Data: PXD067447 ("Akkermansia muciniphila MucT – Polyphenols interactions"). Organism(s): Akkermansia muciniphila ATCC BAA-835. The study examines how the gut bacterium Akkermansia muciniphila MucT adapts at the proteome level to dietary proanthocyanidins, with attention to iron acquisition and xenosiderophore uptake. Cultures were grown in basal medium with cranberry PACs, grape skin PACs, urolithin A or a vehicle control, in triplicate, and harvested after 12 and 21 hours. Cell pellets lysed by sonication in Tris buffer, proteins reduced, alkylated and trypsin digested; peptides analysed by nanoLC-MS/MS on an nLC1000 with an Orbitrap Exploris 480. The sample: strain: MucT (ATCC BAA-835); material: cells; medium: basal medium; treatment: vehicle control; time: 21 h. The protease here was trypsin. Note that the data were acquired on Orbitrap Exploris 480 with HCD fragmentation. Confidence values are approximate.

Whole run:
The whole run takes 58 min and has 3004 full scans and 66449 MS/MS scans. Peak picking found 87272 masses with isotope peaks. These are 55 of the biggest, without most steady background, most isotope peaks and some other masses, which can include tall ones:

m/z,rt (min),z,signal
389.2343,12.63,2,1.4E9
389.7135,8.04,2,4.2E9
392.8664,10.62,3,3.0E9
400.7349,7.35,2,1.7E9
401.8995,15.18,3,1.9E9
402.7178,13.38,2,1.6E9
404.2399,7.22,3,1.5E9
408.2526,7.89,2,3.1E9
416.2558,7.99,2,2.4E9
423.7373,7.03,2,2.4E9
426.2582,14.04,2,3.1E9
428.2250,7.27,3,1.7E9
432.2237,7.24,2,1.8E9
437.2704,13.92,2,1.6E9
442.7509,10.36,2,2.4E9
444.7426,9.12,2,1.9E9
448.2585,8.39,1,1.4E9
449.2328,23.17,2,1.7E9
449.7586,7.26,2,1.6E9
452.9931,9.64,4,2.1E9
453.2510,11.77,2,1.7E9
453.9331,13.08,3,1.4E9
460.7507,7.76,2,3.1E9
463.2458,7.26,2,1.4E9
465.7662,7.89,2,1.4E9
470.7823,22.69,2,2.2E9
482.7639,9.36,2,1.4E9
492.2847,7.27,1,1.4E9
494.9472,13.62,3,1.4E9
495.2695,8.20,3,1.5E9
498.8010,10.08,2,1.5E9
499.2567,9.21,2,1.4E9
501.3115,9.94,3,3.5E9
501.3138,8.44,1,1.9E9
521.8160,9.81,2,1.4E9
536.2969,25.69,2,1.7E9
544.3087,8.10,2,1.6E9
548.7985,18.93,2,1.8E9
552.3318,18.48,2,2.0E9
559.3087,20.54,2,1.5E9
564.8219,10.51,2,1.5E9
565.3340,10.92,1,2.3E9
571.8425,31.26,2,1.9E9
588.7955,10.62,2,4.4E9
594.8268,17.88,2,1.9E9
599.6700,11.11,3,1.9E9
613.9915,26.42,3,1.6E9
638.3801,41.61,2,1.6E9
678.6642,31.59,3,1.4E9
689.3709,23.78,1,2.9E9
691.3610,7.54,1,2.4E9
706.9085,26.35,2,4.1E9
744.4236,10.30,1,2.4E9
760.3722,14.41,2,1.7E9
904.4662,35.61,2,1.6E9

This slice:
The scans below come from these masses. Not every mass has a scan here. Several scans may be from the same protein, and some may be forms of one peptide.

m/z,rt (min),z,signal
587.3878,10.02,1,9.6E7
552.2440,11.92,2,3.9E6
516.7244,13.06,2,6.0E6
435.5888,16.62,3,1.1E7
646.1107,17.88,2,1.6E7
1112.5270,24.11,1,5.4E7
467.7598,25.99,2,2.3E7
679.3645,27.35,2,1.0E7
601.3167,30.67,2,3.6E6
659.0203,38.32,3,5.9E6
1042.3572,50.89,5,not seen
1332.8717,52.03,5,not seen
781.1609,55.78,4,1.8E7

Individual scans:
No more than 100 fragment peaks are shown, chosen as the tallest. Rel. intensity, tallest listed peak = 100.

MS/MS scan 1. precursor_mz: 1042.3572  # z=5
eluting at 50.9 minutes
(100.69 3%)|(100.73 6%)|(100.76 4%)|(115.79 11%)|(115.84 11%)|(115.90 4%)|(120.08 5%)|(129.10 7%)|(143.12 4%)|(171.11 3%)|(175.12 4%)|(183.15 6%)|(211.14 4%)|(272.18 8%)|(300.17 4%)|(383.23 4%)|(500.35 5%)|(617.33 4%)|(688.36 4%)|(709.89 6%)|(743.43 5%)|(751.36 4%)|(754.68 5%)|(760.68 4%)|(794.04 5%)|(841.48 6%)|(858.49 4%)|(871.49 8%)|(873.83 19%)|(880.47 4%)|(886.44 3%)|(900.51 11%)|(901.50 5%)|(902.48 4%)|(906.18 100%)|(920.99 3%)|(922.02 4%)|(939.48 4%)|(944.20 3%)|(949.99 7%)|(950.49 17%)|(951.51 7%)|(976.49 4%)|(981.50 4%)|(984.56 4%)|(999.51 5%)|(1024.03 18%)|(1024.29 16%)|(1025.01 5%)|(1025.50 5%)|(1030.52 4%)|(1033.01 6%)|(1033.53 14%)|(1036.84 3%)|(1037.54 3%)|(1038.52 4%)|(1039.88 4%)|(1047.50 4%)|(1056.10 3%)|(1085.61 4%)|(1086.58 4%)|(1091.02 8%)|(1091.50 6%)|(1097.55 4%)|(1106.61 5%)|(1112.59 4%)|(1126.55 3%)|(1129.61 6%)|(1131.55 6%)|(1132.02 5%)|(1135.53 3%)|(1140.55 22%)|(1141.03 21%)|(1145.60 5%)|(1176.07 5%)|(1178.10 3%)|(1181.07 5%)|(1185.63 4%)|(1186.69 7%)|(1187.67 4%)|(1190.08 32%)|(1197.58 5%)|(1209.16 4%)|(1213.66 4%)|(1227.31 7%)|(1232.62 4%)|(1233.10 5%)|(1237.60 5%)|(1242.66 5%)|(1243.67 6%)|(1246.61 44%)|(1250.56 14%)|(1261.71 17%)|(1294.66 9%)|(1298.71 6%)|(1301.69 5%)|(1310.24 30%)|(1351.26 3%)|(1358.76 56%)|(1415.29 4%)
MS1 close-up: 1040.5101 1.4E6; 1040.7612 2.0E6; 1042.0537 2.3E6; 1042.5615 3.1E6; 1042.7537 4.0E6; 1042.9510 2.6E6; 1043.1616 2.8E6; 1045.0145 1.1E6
Assigned peaks: -
Proposed peptide: unknown

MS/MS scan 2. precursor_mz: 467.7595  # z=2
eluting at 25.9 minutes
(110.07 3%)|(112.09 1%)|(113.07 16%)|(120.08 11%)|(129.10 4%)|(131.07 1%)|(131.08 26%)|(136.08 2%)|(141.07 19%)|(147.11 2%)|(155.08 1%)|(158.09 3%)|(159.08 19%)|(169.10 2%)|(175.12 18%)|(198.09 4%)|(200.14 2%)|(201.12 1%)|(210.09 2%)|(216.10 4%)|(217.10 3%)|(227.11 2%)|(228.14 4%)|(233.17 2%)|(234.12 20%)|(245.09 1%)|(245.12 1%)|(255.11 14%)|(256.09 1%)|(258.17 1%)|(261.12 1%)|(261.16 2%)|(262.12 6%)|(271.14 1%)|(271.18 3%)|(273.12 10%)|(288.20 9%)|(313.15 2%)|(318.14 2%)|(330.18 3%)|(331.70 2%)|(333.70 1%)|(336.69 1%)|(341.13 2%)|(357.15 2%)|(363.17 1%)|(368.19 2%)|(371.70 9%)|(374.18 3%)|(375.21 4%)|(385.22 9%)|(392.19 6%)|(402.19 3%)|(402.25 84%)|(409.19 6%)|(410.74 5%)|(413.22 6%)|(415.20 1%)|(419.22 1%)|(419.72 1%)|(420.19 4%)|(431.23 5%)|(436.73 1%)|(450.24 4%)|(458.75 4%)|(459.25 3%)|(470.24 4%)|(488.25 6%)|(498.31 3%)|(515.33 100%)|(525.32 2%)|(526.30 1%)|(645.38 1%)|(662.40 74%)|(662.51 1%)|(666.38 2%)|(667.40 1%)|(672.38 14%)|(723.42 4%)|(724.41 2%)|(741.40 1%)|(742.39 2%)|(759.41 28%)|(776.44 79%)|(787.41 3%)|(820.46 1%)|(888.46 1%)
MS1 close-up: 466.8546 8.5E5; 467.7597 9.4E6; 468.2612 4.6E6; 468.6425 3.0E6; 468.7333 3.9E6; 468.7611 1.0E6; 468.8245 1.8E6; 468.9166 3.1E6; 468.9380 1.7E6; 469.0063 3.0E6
Assigned peaks: imm(R-17) (112.09); imm(F) (120.08); a2 (131.08); b2-18 (141.07); y1-17 (158.09); b2 (159.08); y1 (175.12); internal TN-18 (198.09); internal IN-28 (200.14); internal TN (216.10); internal IN (228.14); internal FI-28 (233.17); internal NF-28 (234.12); a3 (245.12); b3-18 (255.11); b3-17 (256.09); y4^2 (258.17); internal FI (261.16); internal NF (262.12); y2-17 (271.18); b3 (273.12); y2 (288.20); y5^2 (331.70); internal TNF (363.17); y3-17 (385.22); a4 (392.19); y3 (402.25); b4 (420.19); precursor-18^2 (458.75); precursor-17^2 (459.25); y4-17 (498.31); y4 (515.33); y5-17 (645.38); y5 (662.40); b7-18 (742.39); y6-17 (759.41); y6 (776.44)
Proposed peptide: GTNFINLR, firm, 99%
From: Imidazole glycerol phosphate synthase subunit HisF (hisF, B2UQA2)

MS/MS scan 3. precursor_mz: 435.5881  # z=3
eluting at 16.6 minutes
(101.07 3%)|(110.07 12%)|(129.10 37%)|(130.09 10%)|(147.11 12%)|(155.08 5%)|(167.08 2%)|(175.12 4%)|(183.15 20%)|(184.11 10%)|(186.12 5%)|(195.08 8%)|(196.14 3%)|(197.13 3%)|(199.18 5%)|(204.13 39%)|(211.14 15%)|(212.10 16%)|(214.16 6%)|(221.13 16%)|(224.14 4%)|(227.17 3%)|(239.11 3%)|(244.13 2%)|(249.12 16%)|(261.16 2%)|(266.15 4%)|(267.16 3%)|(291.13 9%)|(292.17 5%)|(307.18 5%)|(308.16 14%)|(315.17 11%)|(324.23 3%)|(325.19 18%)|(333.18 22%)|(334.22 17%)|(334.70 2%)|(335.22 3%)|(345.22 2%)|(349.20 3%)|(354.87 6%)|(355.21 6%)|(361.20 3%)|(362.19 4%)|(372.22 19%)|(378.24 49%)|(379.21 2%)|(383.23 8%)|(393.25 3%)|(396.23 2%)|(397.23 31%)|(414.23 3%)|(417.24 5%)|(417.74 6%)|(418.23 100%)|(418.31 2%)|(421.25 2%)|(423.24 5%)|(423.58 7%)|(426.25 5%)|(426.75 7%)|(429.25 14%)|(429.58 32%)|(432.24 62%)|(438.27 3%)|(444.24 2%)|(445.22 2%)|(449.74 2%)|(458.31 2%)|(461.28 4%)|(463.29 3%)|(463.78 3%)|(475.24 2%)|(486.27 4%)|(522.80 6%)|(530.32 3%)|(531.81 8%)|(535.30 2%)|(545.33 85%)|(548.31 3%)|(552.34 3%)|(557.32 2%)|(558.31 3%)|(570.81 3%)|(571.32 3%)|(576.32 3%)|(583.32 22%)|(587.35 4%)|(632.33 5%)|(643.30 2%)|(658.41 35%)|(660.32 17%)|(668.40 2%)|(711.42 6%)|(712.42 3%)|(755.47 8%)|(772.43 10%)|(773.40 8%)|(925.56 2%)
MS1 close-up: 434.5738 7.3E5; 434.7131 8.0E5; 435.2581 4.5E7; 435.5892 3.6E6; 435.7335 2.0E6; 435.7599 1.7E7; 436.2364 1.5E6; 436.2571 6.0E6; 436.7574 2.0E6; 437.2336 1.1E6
Assigned peaks: y1-18 (129.10); y1-17 (130.09); y1 (147.11); y2-18 (186.12); y2 (204.13); b2 (292.17); y3-18 (315.17); y3 (333.18); y4-18 (414.23); y4 (432.24); b11-17^2 (571.32)
Proposed peptide: KYPSVKIGVEGK, good, 85%
From: Phosphate-binding protein (CXU22_11400, A0A2N8HBI9)

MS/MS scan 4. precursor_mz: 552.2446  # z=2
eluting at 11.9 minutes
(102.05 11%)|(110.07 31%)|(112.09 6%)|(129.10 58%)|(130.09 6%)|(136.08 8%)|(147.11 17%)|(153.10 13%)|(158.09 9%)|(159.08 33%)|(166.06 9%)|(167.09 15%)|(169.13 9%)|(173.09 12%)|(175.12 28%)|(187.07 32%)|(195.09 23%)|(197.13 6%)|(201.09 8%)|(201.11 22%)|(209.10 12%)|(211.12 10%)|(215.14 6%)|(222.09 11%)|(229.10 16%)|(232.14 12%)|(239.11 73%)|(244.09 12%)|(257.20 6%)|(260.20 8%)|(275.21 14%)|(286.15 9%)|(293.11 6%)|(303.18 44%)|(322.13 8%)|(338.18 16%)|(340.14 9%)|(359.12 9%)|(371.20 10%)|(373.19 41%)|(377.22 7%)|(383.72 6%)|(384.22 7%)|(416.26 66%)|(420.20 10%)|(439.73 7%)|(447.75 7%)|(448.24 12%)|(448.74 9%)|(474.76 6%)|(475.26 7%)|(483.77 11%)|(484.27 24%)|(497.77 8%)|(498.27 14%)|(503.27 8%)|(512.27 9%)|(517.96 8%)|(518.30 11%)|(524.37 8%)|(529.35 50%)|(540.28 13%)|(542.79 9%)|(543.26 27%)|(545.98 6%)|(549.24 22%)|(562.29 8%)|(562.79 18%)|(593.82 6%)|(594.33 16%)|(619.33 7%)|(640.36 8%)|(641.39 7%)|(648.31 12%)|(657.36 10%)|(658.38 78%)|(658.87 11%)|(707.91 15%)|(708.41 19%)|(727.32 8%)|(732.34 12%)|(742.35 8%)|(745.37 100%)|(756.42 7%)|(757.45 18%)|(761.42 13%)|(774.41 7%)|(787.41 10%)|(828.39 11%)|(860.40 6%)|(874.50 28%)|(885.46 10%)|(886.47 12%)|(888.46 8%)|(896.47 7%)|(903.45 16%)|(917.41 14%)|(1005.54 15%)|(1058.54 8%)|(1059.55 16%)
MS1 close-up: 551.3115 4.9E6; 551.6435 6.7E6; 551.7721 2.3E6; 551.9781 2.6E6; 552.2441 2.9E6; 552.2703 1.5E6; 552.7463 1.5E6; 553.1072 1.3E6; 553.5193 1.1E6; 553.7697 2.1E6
Assigned peaks: imm(E) (102.05); imm(R-17) (112.09); y1-17 (158.09); a2 (159.08); y1 (175.12); b2 (187.07); b3 (244.09); b4 (359.12); y6^2 (373.19); y3 (420.20); y4 (549.24); y5 (648.31); y6 (745.37); y7 (860.40); y8 (917.41)
Proposed peptide: DAGDPVEC(pam)AR, fair, 75%
From: Imidazole glycerol phosphate synthase subunit HisF (hisF, B2UQA2), if the peptide is right

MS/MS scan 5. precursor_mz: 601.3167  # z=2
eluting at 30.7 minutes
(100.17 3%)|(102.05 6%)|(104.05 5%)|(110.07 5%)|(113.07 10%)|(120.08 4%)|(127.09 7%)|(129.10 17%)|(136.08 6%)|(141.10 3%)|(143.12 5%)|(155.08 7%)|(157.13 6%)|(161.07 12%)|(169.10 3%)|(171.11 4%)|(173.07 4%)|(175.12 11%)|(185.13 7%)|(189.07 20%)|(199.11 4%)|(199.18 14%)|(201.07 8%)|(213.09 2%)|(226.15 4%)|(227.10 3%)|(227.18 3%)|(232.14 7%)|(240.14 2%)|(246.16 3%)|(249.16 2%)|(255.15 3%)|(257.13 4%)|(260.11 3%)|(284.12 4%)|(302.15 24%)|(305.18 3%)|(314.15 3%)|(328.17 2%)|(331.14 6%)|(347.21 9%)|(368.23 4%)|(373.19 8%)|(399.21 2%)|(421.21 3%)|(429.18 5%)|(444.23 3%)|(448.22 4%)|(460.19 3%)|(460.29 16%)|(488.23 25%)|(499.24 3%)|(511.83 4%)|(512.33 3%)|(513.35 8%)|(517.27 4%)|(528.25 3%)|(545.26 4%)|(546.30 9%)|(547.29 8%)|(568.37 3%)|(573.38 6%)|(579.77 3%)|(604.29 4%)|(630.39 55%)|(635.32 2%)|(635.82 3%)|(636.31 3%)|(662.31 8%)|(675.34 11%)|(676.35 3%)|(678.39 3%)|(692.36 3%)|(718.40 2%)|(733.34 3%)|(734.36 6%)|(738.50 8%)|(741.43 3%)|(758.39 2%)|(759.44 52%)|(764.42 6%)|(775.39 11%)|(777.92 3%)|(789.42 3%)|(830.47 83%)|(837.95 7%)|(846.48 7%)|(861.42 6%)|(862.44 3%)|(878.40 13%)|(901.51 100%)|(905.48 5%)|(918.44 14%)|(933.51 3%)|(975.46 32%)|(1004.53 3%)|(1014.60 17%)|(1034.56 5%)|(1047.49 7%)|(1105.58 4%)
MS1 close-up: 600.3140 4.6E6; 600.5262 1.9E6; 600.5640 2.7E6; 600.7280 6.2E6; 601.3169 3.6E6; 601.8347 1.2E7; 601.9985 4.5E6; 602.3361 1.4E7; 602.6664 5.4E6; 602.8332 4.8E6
Assigned peaks: y1 (175.12); a2 (199.18); b2 (227.18); y2 (232.14); y4 (448.22); y9^2 (488.23); y5 (547.29); y6 (662.31); y7 (775.39); y8 (878.40); y9 (975.46)
Proposed peptide: IIPCLDVTDGR, firm, 99%
From: Imidazole glycerol phosphate synthase subunit HisF (hisF, B2UQA2)
Looks chimeric with: GMIAAEGILTAR (2+), giving b2 (189.07); y2 (246.16); b3 (302.15); y3 (347.21); b4 (373.19); b5 (444.23); y4 (460.29); y6 (630.39); y7 (759.44); y8 (830.47); y9 (901.51); y10 (1014.60)

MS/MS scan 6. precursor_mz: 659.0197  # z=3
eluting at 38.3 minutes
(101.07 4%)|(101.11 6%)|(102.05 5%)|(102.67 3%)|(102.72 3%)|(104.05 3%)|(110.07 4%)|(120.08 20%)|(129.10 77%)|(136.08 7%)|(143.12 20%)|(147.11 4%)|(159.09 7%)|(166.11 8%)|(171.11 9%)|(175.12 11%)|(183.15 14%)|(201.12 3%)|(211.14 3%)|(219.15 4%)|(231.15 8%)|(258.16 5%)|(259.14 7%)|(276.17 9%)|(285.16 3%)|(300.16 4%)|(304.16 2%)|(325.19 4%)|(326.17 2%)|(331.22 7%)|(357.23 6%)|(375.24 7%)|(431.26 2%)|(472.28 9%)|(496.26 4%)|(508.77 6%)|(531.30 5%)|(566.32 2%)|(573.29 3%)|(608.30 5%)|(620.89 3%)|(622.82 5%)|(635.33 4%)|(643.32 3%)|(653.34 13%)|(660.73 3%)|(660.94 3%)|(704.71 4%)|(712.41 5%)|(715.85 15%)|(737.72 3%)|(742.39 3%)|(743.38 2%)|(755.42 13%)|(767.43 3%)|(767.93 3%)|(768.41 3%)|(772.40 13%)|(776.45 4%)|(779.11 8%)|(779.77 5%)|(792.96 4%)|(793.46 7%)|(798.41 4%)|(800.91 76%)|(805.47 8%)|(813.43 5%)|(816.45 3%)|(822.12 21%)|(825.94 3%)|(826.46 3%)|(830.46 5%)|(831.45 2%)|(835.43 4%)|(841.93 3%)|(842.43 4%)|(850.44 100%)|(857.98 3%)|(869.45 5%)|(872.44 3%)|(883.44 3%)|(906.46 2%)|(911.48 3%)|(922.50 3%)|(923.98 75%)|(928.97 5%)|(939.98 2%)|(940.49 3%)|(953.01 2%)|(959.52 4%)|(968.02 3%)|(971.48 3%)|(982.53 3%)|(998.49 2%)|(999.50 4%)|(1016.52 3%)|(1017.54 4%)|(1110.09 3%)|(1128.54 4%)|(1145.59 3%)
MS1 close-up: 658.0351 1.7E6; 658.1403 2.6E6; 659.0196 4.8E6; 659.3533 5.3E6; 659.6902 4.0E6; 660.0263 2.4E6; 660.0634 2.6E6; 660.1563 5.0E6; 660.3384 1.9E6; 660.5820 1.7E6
Assigned peaks: a1 (101.11); imm(E) (102.05); imm(F) (120.08); internal GL-28 (143.12); imm(W) (159.09); y2^2 (166.11); internal GL (171.11); y1 (175.12); b2-18 (258.16); b2-17 (259.14); b2 (276.17); internal LDA (300.16); internal FVG (304.16); y2 (331.22); b3-18 (357.23); b3 (375.24); y8^2 (508.77); y4 (531.30); y9^2 (573.29); y10^2 (622.82); y5-17 (643.32); precursor-17^3 (653.34); y12^2 (715.85); y6-17 (742.39); y13^2 (772.40); y14^2 (800.91); y7-17 (813.43); b8 (830.46); y15-17^2 (841.93); y15-17^2 M+1 (842.43); y15^2 (850.44); y16^2 (923.98); b9 (959.52); y8-17 (999.50); y8 (1016.52); y9-17 (1128.54); b10 (1145.59)
Proposed peptide: KFVGLDAVEWAVEAERR, firm, 99%
From: Imidazole glycerol phosphate synthase subunit HisF (hisF, B2UQA2)

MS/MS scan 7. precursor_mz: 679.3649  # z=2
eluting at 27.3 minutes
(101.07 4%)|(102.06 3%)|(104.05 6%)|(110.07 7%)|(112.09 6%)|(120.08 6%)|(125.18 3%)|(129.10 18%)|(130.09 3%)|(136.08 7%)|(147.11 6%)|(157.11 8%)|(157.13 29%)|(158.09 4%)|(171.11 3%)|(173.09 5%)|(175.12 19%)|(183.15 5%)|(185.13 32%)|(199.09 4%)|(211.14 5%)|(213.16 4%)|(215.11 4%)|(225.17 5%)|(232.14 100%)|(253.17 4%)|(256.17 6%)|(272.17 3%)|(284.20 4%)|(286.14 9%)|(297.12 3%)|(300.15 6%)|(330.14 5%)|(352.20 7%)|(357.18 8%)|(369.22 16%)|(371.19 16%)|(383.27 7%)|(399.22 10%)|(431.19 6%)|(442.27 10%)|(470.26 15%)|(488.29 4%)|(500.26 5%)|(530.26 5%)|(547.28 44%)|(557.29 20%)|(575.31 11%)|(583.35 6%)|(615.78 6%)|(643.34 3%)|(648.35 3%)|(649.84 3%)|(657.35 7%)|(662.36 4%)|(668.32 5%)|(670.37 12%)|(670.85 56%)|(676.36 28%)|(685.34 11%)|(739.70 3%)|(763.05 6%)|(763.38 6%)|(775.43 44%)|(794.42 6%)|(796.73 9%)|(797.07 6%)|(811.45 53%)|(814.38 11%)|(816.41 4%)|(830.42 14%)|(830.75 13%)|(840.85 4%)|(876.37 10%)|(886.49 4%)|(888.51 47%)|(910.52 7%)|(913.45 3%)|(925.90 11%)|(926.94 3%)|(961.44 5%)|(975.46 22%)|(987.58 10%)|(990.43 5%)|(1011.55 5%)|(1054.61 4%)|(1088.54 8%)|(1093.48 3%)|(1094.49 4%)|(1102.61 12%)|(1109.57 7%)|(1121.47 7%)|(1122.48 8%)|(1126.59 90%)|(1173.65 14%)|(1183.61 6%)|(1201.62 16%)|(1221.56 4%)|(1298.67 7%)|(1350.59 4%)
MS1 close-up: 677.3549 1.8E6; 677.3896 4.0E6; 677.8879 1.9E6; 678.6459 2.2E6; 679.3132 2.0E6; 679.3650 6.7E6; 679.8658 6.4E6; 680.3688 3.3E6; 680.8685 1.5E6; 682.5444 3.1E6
Compared with scan 5, this peptide measures about 156.10 Da heavier. Shared peaks include that scan's y1, y2, y5 and y9. Shifted by that mass: scan 5's b2 to 383.27 (b3 here).
Assigned peaks: imm(R-17) (112.09); y1-18 (157.11); y1-17 (158.09); y1 (175.12); internal IP-28 (183.15); internal IP (211.14); y2-17 (215.11); y2 (232.14); b2-17 (253.17); y3-17 (330.14); b3 (383.27); y4-17 (431.19); y5-17 (530.26); y5 (547.28); precursor-18^2 (670.37); precursor-17^2 (670.85); b7-17 (794.42); b7 (811.45); b8 (910.52); y9 (975.46); y10 (1088.54); b10-17 (1109.57); b10 (1126.59); b11 (1183.61); y11 (1201.62)
Proposed peptide: RIIPCLDVTDGR, firm, 99%
From: Imidazole glycerol phosphate synthase subunit HisF (hisF, B2UQA2)

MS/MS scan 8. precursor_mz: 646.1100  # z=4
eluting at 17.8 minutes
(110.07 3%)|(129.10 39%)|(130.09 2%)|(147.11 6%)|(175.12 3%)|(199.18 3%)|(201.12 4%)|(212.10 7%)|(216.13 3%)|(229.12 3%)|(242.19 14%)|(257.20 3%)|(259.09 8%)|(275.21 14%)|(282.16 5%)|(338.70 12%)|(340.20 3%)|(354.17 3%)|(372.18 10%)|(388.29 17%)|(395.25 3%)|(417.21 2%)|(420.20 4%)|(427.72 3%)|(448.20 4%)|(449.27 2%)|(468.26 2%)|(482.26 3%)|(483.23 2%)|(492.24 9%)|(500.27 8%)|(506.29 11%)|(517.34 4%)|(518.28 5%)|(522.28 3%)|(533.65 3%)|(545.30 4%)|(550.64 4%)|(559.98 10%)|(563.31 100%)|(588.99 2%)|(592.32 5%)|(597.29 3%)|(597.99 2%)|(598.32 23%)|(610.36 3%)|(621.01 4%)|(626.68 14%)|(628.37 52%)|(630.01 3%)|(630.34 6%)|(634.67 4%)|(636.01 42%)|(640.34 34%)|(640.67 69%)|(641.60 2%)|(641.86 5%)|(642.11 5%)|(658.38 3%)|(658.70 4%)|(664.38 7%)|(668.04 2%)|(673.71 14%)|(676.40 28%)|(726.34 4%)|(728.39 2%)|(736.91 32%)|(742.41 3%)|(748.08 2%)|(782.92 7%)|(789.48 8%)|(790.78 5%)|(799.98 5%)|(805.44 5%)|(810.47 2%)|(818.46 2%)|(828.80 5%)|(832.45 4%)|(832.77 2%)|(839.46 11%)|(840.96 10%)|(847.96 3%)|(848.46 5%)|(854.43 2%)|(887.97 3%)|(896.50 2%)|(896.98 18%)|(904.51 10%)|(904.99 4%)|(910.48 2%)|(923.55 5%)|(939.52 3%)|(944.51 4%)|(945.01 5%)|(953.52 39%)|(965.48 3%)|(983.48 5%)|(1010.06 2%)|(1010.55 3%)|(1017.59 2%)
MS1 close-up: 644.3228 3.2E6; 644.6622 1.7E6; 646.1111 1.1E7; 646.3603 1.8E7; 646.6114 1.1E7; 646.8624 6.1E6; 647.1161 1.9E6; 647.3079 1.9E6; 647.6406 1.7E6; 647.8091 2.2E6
Assigned peaks: -
Proposed peptide: no peptide assigned

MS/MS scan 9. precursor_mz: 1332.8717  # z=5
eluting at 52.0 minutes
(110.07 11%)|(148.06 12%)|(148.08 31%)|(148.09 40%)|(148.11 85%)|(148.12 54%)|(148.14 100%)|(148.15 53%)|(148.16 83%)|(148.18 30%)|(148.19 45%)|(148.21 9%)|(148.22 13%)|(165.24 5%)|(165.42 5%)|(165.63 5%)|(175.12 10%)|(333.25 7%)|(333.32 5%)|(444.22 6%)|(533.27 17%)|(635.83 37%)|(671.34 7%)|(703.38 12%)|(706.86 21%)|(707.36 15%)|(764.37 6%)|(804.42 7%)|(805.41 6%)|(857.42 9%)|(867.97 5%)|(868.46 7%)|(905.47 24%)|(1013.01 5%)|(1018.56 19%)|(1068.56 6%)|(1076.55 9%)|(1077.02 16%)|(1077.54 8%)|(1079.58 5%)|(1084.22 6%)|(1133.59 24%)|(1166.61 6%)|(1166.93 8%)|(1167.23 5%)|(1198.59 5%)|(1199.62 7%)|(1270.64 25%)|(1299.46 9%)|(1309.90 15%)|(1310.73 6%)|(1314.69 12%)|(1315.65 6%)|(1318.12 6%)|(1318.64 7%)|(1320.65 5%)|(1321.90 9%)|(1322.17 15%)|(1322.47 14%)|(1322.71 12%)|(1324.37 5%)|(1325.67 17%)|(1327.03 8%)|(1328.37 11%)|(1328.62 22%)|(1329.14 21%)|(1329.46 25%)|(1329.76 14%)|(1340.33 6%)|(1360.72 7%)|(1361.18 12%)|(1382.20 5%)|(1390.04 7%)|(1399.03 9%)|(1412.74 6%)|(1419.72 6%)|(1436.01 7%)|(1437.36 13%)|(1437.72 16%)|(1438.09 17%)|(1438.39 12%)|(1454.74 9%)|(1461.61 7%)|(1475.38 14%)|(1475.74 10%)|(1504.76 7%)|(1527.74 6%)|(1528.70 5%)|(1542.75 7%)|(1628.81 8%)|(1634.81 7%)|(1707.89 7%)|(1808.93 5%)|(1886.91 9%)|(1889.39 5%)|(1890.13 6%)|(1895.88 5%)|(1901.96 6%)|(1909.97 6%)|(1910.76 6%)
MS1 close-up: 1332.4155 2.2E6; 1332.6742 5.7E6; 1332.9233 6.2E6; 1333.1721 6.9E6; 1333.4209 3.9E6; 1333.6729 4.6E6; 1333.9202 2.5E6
Assigned peaks: -
Proposed peptide: unknown

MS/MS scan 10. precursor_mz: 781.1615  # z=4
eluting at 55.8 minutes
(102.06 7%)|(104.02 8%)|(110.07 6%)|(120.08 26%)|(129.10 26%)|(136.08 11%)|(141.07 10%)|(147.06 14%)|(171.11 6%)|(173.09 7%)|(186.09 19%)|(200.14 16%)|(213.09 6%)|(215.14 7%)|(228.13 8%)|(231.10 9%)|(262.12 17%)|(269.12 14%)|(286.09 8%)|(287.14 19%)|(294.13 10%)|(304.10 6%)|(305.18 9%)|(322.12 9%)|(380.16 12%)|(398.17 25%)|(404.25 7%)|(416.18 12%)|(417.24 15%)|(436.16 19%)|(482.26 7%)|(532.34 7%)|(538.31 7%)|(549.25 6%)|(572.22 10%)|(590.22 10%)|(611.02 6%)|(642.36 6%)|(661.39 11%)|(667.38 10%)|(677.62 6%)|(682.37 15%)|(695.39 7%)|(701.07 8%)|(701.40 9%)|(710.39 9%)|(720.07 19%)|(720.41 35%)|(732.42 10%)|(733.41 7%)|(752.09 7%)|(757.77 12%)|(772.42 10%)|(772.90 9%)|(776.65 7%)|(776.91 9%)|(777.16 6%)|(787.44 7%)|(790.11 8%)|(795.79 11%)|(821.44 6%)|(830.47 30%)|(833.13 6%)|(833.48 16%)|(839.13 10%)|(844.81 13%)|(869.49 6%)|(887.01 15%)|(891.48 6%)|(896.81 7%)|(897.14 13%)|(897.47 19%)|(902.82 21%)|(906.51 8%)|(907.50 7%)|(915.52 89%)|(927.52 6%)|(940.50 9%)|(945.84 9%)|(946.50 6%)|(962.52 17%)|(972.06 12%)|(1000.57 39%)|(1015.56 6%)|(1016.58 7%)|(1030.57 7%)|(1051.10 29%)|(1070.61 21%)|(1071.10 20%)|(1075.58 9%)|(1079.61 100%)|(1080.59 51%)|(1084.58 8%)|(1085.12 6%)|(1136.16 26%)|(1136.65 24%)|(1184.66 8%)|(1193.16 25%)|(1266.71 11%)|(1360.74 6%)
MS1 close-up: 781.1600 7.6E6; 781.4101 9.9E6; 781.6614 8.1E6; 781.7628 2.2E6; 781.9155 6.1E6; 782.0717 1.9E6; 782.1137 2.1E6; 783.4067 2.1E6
Assigned peaks: -
Proposed peptide: unknown

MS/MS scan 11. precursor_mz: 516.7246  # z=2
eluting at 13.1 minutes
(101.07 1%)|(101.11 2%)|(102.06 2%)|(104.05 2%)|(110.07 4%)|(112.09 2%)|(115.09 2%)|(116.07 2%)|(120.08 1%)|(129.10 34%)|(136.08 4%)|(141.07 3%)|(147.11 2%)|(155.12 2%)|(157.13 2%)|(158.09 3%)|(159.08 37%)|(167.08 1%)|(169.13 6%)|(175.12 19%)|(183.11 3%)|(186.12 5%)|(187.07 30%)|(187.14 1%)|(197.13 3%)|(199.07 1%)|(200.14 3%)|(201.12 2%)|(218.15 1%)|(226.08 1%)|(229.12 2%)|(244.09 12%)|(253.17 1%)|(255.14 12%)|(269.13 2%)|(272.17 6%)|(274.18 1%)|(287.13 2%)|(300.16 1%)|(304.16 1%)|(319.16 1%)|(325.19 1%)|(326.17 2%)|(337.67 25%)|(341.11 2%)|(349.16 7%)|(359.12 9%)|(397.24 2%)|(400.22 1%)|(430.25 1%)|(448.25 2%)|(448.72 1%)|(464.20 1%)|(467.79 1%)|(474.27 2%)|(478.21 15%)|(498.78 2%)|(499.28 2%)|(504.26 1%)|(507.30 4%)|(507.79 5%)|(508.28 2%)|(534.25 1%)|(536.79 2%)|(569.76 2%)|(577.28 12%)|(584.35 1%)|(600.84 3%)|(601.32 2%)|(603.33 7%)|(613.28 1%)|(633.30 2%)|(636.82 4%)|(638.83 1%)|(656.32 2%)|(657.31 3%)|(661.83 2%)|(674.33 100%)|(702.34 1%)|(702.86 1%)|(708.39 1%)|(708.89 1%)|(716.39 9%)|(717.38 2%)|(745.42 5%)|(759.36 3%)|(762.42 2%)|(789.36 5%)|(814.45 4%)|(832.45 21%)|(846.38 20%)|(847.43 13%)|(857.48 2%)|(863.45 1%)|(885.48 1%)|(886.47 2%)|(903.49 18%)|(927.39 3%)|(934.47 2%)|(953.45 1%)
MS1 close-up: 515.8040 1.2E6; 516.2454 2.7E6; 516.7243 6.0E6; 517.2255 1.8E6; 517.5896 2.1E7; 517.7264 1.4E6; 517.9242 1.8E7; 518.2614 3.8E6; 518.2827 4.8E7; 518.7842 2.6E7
Assigned peaks: imm(E) (102.06); imm(R-17) (112.09); y1-17 (158.09); a2 (159.08); internal PV-28 (169.13); y1 (175.12); b2 (187.07); internal PV (197.13); b3-18 (226.08); b3 (244.09); internal PVE (326.17); y6^2 (337.67); b4-18 (341.11); y3 (349.16); b4 (359.12); y4 (478.21); y5 (577.28); y6-18 (656.32); y6-17 (657.31); y6 (674.33); y7 (789.36); y8 (846.38)
Proposed peptide: DAGDPVECAR, firm, 99%
From: Imidazole glycerol phosphate synthase subunit HisF (hisF, B2UQA2)
Looks chimeric with: LDALANGHGTEEAPR (3+), giving b2 (229.12); y2 (272.17); b3 (300.16); y6 (702.34); y7 (759.36); y9 (953.45)

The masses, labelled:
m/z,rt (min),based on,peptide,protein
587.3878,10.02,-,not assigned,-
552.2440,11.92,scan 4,DAGDPVEC(pam)AR (uncertain),"hisF, if the peptide is right"
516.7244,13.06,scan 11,DAGDPVECAR,hisF
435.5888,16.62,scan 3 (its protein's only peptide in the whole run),KYPSVKIGVEGK,Phosphate-binding protein (A0A2N8HBI9) (rests on one peptide)
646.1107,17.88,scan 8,not assigned,-
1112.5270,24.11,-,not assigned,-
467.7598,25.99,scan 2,GTNFINLR,hisF
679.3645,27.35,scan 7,RIIPCLDVTDGR,hisF
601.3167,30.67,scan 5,IIPCLDVTDGR,hisF
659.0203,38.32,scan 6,KFVGLDAVEWAVEAERR,hisF
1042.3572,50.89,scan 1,not assigned,-
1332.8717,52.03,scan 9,not assigned,-
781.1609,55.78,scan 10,not assigned,-

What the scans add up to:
- Scans 2, 5, 6, 7 and 11: 5 peptides of Imidazole glycerol phosphate synthase subunit HisF (hisF, B2UQA2). These scans cover residues 5-16, 20-37 and 148-164 of its 255 residues. Scan 4 may belong here too.